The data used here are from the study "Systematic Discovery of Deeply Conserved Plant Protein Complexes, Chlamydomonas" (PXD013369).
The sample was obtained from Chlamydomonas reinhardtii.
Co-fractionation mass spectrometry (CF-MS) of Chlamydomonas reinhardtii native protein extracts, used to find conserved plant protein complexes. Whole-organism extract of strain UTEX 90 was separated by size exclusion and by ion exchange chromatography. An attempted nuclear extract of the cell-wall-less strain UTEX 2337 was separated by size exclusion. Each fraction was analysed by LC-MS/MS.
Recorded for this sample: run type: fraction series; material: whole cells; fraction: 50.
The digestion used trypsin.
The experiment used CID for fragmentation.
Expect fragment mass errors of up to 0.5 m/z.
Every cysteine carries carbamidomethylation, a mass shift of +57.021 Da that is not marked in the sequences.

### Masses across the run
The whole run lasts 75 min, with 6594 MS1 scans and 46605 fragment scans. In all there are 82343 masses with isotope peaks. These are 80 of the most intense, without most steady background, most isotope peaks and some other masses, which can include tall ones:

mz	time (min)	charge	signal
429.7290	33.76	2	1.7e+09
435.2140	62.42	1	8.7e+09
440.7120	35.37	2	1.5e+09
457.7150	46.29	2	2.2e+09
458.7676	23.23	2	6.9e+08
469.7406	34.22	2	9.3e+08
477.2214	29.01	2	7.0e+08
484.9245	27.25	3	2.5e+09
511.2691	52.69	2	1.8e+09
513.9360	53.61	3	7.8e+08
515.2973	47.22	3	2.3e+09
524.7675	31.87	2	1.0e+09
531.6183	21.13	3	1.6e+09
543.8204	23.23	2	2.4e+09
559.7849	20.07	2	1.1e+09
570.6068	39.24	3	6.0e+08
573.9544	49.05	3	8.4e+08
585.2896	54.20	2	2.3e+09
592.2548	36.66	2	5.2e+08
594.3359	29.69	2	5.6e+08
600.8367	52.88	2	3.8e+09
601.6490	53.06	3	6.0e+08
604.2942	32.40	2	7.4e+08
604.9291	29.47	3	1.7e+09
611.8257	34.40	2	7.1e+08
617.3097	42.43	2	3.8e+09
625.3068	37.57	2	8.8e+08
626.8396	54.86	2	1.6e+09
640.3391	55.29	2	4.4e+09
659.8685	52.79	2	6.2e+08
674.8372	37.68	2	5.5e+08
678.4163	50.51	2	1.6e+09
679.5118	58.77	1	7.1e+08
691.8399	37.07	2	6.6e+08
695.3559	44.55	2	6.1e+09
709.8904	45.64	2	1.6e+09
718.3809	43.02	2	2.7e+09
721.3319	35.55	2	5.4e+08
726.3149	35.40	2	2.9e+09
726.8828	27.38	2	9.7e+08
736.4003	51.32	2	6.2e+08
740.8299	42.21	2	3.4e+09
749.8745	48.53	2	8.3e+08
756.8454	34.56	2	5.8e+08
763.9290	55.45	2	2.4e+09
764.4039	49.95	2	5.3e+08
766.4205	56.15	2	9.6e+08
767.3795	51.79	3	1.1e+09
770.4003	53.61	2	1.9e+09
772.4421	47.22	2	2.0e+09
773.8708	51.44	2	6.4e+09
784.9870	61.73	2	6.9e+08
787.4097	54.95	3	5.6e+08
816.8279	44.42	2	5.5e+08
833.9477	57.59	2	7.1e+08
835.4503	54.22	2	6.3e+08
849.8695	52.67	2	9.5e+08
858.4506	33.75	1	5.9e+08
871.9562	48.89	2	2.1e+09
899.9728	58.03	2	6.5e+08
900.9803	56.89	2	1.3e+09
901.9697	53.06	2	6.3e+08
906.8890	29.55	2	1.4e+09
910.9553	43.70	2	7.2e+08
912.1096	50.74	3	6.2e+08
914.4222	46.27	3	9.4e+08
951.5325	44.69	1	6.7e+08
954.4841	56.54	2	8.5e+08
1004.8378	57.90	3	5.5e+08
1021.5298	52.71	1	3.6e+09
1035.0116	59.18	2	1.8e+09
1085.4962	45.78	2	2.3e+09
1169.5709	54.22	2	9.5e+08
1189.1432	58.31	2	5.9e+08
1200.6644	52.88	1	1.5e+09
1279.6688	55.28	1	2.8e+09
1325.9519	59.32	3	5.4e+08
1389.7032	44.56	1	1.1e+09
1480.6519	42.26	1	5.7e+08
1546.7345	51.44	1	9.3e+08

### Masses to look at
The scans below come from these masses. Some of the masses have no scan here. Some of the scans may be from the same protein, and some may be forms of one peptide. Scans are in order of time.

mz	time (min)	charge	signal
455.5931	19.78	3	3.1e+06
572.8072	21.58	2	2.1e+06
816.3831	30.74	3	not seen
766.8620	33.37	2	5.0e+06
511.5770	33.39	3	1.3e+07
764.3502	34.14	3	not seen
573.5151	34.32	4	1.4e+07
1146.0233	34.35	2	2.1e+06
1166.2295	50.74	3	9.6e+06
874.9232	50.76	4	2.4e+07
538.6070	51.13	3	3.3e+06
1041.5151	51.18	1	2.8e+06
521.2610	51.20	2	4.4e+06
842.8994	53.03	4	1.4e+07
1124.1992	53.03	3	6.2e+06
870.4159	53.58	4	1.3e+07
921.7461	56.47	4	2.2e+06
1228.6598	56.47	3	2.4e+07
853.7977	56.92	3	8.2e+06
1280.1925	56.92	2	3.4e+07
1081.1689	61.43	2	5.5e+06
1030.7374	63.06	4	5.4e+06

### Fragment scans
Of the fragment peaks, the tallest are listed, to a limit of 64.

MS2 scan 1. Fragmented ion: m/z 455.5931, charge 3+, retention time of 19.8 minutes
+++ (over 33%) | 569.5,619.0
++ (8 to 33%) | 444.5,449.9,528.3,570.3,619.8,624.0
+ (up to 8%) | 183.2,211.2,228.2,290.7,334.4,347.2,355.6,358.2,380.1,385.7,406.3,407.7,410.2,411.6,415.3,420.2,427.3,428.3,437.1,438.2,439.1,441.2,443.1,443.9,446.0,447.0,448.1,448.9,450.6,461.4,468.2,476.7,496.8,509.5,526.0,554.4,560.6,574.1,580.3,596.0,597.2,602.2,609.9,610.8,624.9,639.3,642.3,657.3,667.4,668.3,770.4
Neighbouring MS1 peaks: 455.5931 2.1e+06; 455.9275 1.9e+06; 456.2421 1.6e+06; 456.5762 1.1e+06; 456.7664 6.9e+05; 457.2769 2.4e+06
Possible sequences:
* KVSEYVSQLRR [99%]
Source protein: Ferritin (Fer1, Q8LRU1)
Identified fragments: 444.5 = y3 or b4; 449.9 = prec-H2O+++; 526.0 = y8++; 569.5 = y9++; 619.0 = y10++

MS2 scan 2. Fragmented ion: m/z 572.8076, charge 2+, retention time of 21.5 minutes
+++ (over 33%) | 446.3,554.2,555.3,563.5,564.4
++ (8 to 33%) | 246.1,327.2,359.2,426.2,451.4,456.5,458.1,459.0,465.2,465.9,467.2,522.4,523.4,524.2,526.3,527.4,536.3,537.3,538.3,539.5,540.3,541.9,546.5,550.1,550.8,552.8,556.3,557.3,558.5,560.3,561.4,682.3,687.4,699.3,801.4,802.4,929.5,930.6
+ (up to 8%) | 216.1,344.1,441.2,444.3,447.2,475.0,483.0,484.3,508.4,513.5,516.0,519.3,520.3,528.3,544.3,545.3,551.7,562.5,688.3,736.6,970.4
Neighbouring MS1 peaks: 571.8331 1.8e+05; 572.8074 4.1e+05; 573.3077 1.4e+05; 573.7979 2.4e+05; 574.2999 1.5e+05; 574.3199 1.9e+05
Possible sequences:
* TNQNIQSLAR [99%]
Source protein: Ferritin (Fer1, Q8LRU1)
Identified fragments: 216.1 = b2; 246.1 = y2; 327.2 = b3-NH3; 344.1 = b3; 359.2 = y3; 441.2 = b4-NH3; 446.3 = y4; 447.2 = y4 M+1; 458.1 = b4; 465.2 = y8++; 522.4 = y9++; 554.2 = b5-NH3; 563.5 = prec-H2O++; 682.3 = b6-NH3; 687.4 = y6; 688.3 = y6 M+1; 699.3 = b6; 801.4 = y7; 802.4 = y7 M+1; 929.5 = y8; 930.6 = y8 M+1; 970.4 = b9

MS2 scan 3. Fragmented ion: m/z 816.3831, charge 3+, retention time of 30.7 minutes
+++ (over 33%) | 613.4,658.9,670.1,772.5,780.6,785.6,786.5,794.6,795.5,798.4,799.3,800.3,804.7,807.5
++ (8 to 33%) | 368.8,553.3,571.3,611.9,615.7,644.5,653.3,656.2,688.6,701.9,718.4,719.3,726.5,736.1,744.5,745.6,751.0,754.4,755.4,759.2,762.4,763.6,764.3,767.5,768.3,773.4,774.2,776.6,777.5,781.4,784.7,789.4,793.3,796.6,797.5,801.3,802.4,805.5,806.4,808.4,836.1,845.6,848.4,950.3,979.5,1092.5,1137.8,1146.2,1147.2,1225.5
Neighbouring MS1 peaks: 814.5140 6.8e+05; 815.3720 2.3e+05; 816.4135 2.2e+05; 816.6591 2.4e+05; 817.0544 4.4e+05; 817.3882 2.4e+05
Possible sequences:
* AGSEEEREHAELLMEYQNRR [90%]
Source protein: Ferritin (Fer1, Q8LRU1)
Identified fragments: 368.8 = y5++; 611.9 = y9++; 613.4 = b11++; 658.9 = y15+++; 670.1 = b12++; 701.9 = y16+++; 726.5 = b13++; 759.2 = b7; 780.6 = y12++; 1092.5 = y8-NH3; 1225.5 = b11

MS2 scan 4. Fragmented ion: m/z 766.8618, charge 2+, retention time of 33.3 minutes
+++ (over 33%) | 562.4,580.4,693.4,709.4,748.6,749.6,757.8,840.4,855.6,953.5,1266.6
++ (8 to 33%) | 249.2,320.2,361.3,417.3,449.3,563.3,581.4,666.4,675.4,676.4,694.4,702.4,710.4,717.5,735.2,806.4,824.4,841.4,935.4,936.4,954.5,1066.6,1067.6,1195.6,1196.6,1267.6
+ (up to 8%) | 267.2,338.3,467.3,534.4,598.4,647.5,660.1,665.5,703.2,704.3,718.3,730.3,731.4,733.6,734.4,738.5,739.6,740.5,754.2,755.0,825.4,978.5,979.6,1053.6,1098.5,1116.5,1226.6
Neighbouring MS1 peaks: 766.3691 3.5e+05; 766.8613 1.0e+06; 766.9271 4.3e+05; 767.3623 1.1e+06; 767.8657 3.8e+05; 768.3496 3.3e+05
Possible sequences:
* EHAELLMEYQNR [99%]
Source protein: Ferritin (Fer1, Q8LRU1)
Identified fragments: 249.2 = b2-H2O; 267.2 = b2; 320.2 = b3-H2O; 338.3 = b3; 417.3 = y3; 449.3 = b4-H2O; 467.3 = b4; 562.4 = b5-H2O or y4-H2O; 580.4 = y4 or b5; 598.4 = y9++; 665.5 = a6; 675.4 = b6-H2O; 676.4 = b6-H2O M+1; 693.4 = b6; 694.4 = b6 M+1; 702.4 = y11++; 709.4 = y5; 710.4 = y5 M+1; 757.8 = prec-H2O++; 806.4 = b7-H2O; 824.4 = b7; 825.4 = b7 M+1; 840.4 = y6; 841.4 = y6 M+1; 935.4 = b8-H2O or y7-H2O; 953.5 = y7; 954.5 = y7 M+1; 1066.6 = y8; 1067.6 = y8 M+1; 1098.5 = b9-H2O; 1116.5 = b9; 1195.6 = y9; 1196.6 = y9 M+1; 1226.6 = b10-H2O; 1266.6 = y10; 1267.6 = y10 M+1

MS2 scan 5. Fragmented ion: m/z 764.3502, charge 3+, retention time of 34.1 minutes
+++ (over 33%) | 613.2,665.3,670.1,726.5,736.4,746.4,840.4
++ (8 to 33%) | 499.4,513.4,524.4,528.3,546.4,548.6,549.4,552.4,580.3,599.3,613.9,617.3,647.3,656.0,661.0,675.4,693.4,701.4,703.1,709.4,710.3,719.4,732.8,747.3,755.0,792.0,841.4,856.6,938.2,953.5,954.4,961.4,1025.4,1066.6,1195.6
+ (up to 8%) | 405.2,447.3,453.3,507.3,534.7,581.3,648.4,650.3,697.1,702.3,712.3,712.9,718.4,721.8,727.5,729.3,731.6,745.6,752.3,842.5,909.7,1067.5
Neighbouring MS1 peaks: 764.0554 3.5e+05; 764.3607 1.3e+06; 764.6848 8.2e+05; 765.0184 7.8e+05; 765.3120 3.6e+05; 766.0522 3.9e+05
Relative to scan 3, the neutral mass is about 156.10 Da lighter. Shared peaks include that scan's b11++, b12++ and b13++.
Possible sequences:
* AGSEEEREHAELLMEYQNR [99%]
Source protein: Ferritin (Fer1, Q8LRU1)
Identified fragments: 513.4 = b9++; 548.6 = b10++; 580.3 = y4; 581.3 = y4 M+1; 613.2 = b11++; 661.0 = b12-H2O++; 670.1 = b12++; 709.4 = y5; 710.3 = y5 M+1; 726.5 = b13++; 792.0 = b14++; 840.4 = y6; 841.4 = y6 M+1; 856.6 = b15++; 909.7 = y14++; 938.2 = b16++; 953.5 = y7; 954.4 = y7 M+1; 1025.4 = b9; 1066.6 = y8; 1067.5 = y8 M+1; 1195.6 = y9

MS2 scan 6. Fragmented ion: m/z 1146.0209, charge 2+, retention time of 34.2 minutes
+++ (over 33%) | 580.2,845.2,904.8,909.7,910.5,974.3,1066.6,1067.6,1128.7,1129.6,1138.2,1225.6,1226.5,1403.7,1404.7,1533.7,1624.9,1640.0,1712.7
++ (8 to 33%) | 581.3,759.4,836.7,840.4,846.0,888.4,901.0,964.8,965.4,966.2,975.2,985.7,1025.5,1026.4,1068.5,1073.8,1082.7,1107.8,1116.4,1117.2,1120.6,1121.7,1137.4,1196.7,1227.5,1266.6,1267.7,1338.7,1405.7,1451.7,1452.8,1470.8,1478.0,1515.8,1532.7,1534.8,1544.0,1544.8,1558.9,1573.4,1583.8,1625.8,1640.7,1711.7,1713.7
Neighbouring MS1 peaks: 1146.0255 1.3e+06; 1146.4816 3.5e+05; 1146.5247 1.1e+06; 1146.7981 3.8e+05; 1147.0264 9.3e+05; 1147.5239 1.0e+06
Same neutral mass as scan 5, at another charge and at about the same time. Shared peaks include that scan's b9, y4, y6, y8 and y14++.
Possible sequences:
* AGSEEEREHAELLMEYQNR [99%]
Source protein: Ferritin (Fer1, Q8LRU1)
Identified fragments: 580.2 = y4; 581.3 = y4 M+1; 759.4 = b7; 840.4 = y6; 845.2 = y13++; 888.4 = b8; 909.7 = y14++; 974.3 = y15++; 1025.5 = b9; 1026.4 = b9 M+1; 1066.6 = y8; 1067.6 = y8 M+1; 1225.6 = b11; 1266.6 = y10; 1267.7 = y10 M+1; 1338.7 = b12; 1403.7 = y11; 1404.7 = y11 M+1; 1451.7 = b13; 1515.8 = y12-NH3; 1532.7 = y12; 1711.7 = b15

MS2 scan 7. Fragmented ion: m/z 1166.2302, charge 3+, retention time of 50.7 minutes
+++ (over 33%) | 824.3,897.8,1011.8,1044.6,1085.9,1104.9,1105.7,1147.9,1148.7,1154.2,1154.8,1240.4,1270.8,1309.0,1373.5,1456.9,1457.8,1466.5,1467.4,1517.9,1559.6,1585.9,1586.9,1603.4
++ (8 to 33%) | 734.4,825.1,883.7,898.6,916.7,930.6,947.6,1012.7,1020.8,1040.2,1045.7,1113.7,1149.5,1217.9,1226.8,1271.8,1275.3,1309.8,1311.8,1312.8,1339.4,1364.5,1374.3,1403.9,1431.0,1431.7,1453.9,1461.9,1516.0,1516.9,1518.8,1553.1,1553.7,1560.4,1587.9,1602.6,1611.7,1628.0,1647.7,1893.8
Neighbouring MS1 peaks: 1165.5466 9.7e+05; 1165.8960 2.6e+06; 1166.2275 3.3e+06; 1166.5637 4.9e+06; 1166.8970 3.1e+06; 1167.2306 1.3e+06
Possible sequences:
* QLHSVADEHGDASMADFVEGELLNEQVEAVKK via the M+1 peak [90%]
* QLHSVADEHGDASMADFVEGELLN[Deamidated]EQVEAVKK [5%]
Deamidation and a 13C precursor both add about 1 Da.
Source protein: Ferritin (Fer1, Q8LRU1)
Identified fragments (top candidate): 734.4 = b7-NH3; 916.7 = y16++; 930.6 = y8; 1020.8 = b19++; 1040.2 = b20-H2O++ or y29+++; 1044.6 = y9; 1045.7 = y9 M+1; 1085.9 = y30+++; 1113.7 = b21++; 1154.2 = y21++; 1217.9 = b23-H2O++ or b23-NH3++; 1226.8 = b23++; 1240.4 = y23++; 1270.8 = y11; 1271.8 = y11 M+1; 1309.0 = y24++; 1339.4 = b25-H2O++; 1373.5 = y25++; 1431.0 = y26++; 1456.9 = y13; 1457.8 = y13 M+1; 1461.9 = b27++; 1466.5 = y27++; 1516.0 = y28++; 1559.6 = y29++; 1585.9 = y14; 1586.9 = y14 M+1; 1611.7 = b30++; 1628.0 = y30++

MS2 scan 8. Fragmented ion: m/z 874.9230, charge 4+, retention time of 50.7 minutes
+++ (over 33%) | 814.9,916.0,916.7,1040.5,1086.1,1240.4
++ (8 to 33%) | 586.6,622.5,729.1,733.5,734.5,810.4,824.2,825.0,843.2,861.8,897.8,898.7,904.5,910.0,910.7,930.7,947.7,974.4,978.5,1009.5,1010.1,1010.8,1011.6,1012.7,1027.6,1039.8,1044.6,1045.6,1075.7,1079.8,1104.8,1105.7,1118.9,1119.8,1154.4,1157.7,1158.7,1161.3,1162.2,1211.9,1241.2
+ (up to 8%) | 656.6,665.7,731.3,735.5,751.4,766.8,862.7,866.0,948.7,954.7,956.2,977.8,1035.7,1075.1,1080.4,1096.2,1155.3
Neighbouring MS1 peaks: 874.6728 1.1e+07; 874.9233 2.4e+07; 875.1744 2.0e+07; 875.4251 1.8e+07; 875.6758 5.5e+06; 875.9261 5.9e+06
Possible sequences:
* QLHSVADEHGDASMADFVEGELLNEQVEAVKK via the M+1 peak [95%]
Source protein: Ferritin (Fer1, Q8LRU1)
Identified fragments: 729.1 = y13++; 751.4 = b7; 843.2 = y15++; 916.0 = y25+++; 916.7 = y16++; 930.7 = y8; 956.2 = b18++; 974.4 = y17++; 977.8 = y27+++; 1009.5 = y18++; 1027.6 = y9-NH3; 1044.6 = y9; 1045.6 = y9 M+1; 1075.1 = y19++; 1118.9 = y20++; 1154.4 = y21++; 1157.7 = y10; 1158.7 = y10 M+1; 1211.9 = y22++; 1240.4 = y23++

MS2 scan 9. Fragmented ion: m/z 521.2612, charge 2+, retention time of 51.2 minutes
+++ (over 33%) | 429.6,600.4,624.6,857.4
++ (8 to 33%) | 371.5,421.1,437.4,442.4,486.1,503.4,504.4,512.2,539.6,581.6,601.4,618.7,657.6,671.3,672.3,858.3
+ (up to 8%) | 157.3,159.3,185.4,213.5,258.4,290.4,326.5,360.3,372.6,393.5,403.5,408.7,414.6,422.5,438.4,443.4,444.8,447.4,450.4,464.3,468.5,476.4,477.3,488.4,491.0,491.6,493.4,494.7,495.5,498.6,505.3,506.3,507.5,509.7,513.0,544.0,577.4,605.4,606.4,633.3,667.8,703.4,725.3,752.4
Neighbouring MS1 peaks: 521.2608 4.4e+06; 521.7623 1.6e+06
Possible sequences:
* ALWAYFDR [99%]
Source protein: Ferritin (Fer1, Q8LRU1)
Identified fragments: 159.3 = immonium W; 185.4 = b2; 290.4 = y2; 371.5 = b3; 372.6 = b3 M+1; 429.6 = y6++; 437.4 = y3; 438.4 = y3 M+1; 442.4 = b4; 443.4 = b4 M+1; 486.1 = y7++; 512.2 = prec-H2O++; 577.4 = a5; 600.4 = y4; 601.4 = y4 M+1; 605.4 = b5; 606.4 = b5 M+1; 671.3 = y5; 672.3 = y5 M+1; 752.4 = b6; 857.4 = y6; 858.3 = y6 M+1

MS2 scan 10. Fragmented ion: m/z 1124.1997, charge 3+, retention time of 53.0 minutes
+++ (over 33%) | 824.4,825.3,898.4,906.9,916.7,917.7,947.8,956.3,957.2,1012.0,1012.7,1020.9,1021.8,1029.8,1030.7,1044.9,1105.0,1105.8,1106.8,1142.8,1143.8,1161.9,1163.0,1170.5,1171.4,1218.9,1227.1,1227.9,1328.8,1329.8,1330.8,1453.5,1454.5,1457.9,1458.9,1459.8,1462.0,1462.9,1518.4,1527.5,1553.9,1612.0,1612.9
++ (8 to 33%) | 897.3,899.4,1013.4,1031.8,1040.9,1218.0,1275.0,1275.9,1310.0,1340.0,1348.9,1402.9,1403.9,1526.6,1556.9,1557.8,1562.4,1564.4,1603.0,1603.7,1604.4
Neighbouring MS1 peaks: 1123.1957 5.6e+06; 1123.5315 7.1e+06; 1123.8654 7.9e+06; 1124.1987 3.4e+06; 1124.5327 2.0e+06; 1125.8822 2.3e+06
Possible sequences:
* Q[Deamidated]LHSVADEHGDASMADFVEGELLNEQVEAVK via the M+2 peak [70%]
* QLHSVADEHGDASMADFVEGELLNEQVEAVK via the M+3 peak [10%]
* anything else [20%]
Deamidation and a 13C precursor both add about 1 Da.
Source protein: Ferritin (Fer1, Q8LRU1), if the peptide is right
Identified fragments (top candidate): 906.9 = b17++; 916.7 = y8; 917.7 = y8 M+1; 1029.8 = y9; 1030.7 = y9 M+1; 1142.8 = y10; 1143.8 = y10 M+1; 1227.1 = b23++; 1328.8 = y12; 1329.8 = y12 M+1; 1340.0 = b25-H2O++; 1348.9 = b25++; 1457.9 = y13; 1458.9 = y13 M+1; 1526.6 = b28++; 1556.9 = y14; 1557.8 = y14 M+1; 1562.4 = b29++; 1612.0 = b30++

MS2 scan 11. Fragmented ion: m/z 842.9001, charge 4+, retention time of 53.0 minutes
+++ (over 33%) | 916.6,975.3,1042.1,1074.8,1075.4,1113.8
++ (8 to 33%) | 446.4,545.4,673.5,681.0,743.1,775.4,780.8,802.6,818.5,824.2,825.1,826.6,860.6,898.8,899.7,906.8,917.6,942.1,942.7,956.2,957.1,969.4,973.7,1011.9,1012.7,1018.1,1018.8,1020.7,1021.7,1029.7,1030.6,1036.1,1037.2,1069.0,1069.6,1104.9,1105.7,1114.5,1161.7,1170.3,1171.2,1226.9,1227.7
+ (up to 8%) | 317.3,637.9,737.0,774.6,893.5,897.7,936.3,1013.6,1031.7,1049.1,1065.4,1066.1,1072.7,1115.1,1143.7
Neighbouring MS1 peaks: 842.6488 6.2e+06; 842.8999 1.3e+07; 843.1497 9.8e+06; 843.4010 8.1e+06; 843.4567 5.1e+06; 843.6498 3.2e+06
Possible sequences:
* QLHSVADEHGDASMADFVEGELLNEQVEAVK via the M+1 peak [90%]
Source protein: Ferritin (Fer1, Q8LRU1)
Identified fragments: 317.3 = y3; 446.4 = y4; 545.4 = y5; 637.9 = b18+++; 673.5 = y6; 681.0 = b19+++; 743.1 = b21+++; 775.4 = b15++; 780.8 = b22+++; 802.6 = y7; 818.5 = b23+++; 906.8 = b17++; 916.6 = y8; 917.6 = y8 M+1; 942.1 = b26+++; 956.2 = b18++; 1018.1 = b28+++; 1020.7 = b19++; 1029.7 = y9; 1030.6 = y9 M+1; 1049.1 = b20++; 1074.8 = b10 or b30+++; 1113.8 = b21++; 1170.3 = b22++; 1226.9 = b23++

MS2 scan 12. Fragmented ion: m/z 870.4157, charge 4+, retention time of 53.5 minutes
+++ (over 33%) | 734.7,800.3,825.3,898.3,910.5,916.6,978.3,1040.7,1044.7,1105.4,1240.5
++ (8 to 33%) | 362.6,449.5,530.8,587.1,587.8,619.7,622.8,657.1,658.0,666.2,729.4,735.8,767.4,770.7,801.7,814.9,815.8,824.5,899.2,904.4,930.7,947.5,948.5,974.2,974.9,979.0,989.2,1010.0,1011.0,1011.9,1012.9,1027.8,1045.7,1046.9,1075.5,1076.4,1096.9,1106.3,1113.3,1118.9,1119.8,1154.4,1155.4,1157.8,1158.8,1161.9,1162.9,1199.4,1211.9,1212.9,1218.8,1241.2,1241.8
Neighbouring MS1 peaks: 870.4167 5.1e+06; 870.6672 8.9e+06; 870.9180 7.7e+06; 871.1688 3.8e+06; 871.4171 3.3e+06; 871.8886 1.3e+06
Possible sequences:
* [Gln->pyro-Glu]-QLHSVADEHGDASMADFVEGELLNEQVEAVKK [99%]
Source protein: Ferritin (Fer1, Q8LRU1)
Identified fragments: 587.1 = b11++; 666.2 = b13++; 801.7 = y7; 824.5 = b16++; 898.3 = b17++; 916.6 = y16++; 930.7 = y8; 947.5 = b18++; 974.2 = y17++; 978.3 = y27+++; 1010.0 = y18++; 1040.7 = b20++; 1044.7 = y9; 1045.7 = y9 M+1; 1075.5 = y19++; 1105.4 = b21++; 1118.9 = y20++; 1154.4 = y21++; 1157.8 = y10; 1158.8 = y10 M+1; 1161.9 = b22++; 1211.9 = y22++; 1240.5 = y23++

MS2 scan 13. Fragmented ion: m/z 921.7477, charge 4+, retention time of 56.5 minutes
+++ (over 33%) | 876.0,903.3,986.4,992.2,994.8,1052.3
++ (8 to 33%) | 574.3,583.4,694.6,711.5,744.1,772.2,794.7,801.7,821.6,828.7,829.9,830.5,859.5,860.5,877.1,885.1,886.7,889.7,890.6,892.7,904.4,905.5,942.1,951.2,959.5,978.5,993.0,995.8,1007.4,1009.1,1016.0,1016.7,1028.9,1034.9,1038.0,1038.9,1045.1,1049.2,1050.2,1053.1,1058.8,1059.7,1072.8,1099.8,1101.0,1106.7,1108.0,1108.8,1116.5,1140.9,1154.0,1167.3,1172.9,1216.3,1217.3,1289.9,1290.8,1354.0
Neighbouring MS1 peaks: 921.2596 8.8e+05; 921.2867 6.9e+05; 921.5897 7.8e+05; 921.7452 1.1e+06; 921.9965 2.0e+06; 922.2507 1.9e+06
Possible sequences:
* ITGIVVQPAVQFSEVQSELATVDKTNQNIQSLAR [99%]
Source protein: Ferritin (Fer1, Q8LRU1)
Identified fragments: 574.3 = y5; 583.4 = b6; 711.5 = b7; 744.1 = y13++; 794.7 = y14++; 886.7 = y16++; 892.7 = b17++; 903.3 = y24+++; 951.2 = y17++; 978.5 = b10; 992.2 = y27+++; 994.8 = y18++; 1049.2 = b20++; 1058.8 = y19++; 1106.7 = b11; 1172.9 = y21++; 1216.3 = y22++; 1289.9 = y23++; 1354.0 = y24++

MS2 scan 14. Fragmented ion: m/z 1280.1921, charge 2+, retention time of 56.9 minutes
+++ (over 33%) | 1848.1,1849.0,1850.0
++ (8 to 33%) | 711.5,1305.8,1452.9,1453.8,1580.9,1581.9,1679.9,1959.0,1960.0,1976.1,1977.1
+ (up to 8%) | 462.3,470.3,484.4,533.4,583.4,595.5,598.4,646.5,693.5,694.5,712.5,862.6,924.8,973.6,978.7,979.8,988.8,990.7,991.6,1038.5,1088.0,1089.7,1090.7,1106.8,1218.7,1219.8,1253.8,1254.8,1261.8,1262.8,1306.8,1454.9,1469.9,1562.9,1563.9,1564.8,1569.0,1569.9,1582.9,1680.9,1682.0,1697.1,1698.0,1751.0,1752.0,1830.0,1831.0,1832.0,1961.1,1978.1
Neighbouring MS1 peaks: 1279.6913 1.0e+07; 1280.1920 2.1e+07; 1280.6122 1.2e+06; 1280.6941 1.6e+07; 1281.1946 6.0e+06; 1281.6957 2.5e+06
Possible sequences:
* ITGIVVQPAVQFSEVQSELATVDK via the M+1 peak [70%]
* ITGIVVQPAVQFSEVQ[Deamidated]SELATVDK [25%]
Deamidation and a 13C precursor both add about 1 Da.
Source protein: Ferritin (Fer1, Q8LRU1)
Identified fragments (top candidate): 462.3 = y4; 484.4 = b5; 533.4 = y5; 583.4 = b6; 646.5 = y6; 693.5 = b7-H2O; 711.5 = b7; 712.5 = b7 M+1; 924.8 = y17++; 973.6 = y9-NH3; 978.7 = b10; 988.8 = y18++; 990.7 = y9; 991.6 = y9 M+1; 1106.8 = b11; 1218.7 = y11; 1219.8 = y11 M+1; 1253.8 = b12; 1254.8 = b12 M+1; 1305.8 = y12; 1306.8 = y12 M+1; 1452.9 = y13; 1453.8 = y13 M+1; 1469.9 = b14; 1562.9 = y14-H2O; 1563.9 = y14-NH3; 1564.8 = y14-NH3 M+1; 1569.0 = b15; 1569.9 = b15 M+1; 1580.9 = y14; 1581.9 = y14 M+1; 1679.9 = y15; 1680.9 = y15 M+1; 1697.1 = b16; 1698.0 = b16 M+1; 1751.0 = y16; 1752.0 = y16 M+1; 1830.0 = y17-H2O; 1848.1 = y17; 1849.0 = y17 M+1; 1959.0 = y18-NH3; 1960.0 = y18-NH3 M+1; 1976.1 = y18; 1977.1 = y18 M+1

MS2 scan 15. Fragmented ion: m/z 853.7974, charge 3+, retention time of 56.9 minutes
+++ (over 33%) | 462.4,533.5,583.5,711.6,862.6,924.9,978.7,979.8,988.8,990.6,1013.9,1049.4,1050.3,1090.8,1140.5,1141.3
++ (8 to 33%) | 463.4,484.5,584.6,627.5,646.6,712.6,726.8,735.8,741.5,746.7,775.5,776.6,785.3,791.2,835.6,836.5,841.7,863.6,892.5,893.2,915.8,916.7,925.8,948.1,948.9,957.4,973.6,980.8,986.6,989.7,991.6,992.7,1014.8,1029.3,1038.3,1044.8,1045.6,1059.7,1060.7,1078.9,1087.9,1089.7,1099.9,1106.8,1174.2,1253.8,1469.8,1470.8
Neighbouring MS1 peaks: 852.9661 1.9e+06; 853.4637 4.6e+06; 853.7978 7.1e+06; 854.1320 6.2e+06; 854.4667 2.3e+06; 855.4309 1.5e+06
Possible sequences:
* ITGIVVQPAVQFSEVQSELATVDK via the M+1 peak [98%]
Source protein: Ferritin (Fer1, Q8LRU1)
Identified fragments: 462.4 = y4; 463.4 = y4 M+1; 484.5 = b5; 533.5 = y5; 583.5 = b6; 584.6 = b6 M+1; 627.5 = b12++; 646.6 = y6; 711.6 = b7; 712.6 = b7 M+1; 726.8 = b14-H2O++ or y13++; 735.8 = b14++; 775.5 = y7; 776.6 = y7 M+1; 785.3 = b15++; 791.2 = y14++; 862.6 = y8; 863.6 = y8 M+1; 892.5 = b17++; 924.9 = y17++; 957.4 = b18++; 973.6 = y9-NH3; 978.7 = b10; 988.8 = y18++; 990.6 = y9; 991.6 = y9 M+1; 1013.9 = b19++; 1029.3 = y19-H2O++; 1038.3 = y19++; 1049.4 = b20++; 1087.9 = y20++; 1089.7 = y10; 1090.8 = b21-H2O++; 1099.9 = b21++; 1106.8 = b11; 1140.5 = b22-H2O++; 1253.8 = b12; 1469.8 = b14; 1470.8 = b14 M+1

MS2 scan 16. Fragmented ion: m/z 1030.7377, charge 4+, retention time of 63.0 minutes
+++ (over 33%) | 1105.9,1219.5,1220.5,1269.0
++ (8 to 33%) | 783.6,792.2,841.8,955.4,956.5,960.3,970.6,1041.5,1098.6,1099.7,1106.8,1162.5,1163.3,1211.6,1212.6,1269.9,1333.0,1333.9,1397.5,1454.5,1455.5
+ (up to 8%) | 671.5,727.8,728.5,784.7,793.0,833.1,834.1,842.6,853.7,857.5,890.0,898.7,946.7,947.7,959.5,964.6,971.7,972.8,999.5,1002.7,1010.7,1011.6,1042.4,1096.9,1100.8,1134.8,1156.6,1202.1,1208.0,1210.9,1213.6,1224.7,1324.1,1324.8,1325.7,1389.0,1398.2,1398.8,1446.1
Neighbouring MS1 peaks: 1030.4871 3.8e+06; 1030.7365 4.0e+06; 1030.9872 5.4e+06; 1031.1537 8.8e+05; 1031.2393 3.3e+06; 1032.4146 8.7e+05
Possible sequences:
* VDFHPACEAAINEQVNIEYNVSYLYHALWAYFDR via the M+2 peak [55%]
* VDFHPACEAAINEQVNIEYN[Deamidated]VSYLYHALWAYFDR via the M+1 peak [20%]
* VDFHPACEAAINEQVN[Deamidated]IEYNVSYLYHALWAYFDR via the M+1 peak [15%]
* VDFHPACEAAIN[Deamidated]EQVNIEYNVSYLYHALWAYFDR via the M+1 peak [5%]
Deamidation and a 13C precursor both add about 1 Da.
Source protein: Ferritin (Fer1, Q8LRU1)
Identified fragments (top candidate): 792.2 = b14++; 841.8 = b15++; 857.5 = y6; 955.4 = b17++; 970.6 = y7; 971.7 = y7 M+1; 1041.5 = y8; 1042.4 = y8 M+1; 1098.6 = b10; 1099.7 = b10 M+1; 1105.9 = y17++; 1162.5 = y18++; 1211.6 = b11; 1212.6 = b11 M+1; 1219.5 = y19++; 1269.0 = y20++; 1333.0 = y21++ or b23++; 1397.5 = y22++

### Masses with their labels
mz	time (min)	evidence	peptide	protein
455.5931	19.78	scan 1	KVSEYVSQLRR	Fer1
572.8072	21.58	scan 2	TNQNIQSLAR	Fer1
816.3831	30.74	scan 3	AGSEEEREHAELLMEYQNRR	Fer1
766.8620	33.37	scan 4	EHAELLMEYQNR	Fer1
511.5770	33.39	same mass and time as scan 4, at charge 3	EHAELLMEYQNR	Fer1
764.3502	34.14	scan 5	AGSEEEREHAELLMEYQNR	Fer1
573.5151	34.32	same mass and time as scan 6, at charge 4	AGSEEEREHAELLMEYQNR	Fer1
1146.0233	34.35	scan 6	AGSEEEREHAELLMEYQNR	Fer1
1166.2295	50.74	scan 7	QLHSVADEHGDASMADFVEGELLNEQVEAVKK via the M+1 peak	Fer1
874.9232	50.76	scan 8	QLHSVADEHGDASMADFVEGELLNEQVEAVKK via the M+1 peak	Fer1
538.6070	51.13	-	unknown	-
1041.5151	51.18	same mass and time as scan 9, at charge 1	ALWAYFDR	Fer1
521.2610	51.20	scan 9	ALWAYFDR	Fer1
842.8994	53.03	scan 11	QLHSVADEHGDASMADFVEGELLNEQVEAVK via the M+1 peak	Fer1
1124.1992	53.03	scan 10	Q[Deamidated]LHSVADEHGDASMADFVEGELLNEQVEAVK via the M+2 peak (uncertain)	Fer1, if the peptide is right
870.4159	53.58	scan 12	[Gln->pyro-Glu]-QLHSVADEHGDASMADFVEGELLNEQVEAVKK	Fer1
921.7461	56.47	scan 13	ITGIVVQPAVQFSEVQSELATVDKTNQNIQSLAR	Fer1
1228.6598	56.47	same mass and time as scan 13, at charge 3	ITGIVVQPAVQFSEVQSELATVDKTNQNIQSLAR	Fer1
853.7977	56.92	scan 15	ITGIVVQPAVQFSEVQSELATVDK via the M+1 peak	Fer1
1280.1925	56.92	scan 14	ITGIVVQPAVQFSEVQSELATVDK via the M+1 peak (uncertain)	Fer1
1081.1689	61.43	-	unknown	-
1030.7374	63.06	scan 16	VDFHPACEAAINEQVNIEYNVSYLYHALWAYFDR via the M+2 peak (uncertain)	Fer1

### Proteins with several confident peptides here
- Scans 1, 2, 3, 4, 5, 6, 7, 8, 9, 11, 12, 13, 14, 15 and 16: 11 peptides of Ferritin (Fer1, Q8LRU1). These scans cover residues 40-107, 121-140 and 184-225 of its 249 residues. Scan 10 may belong here too.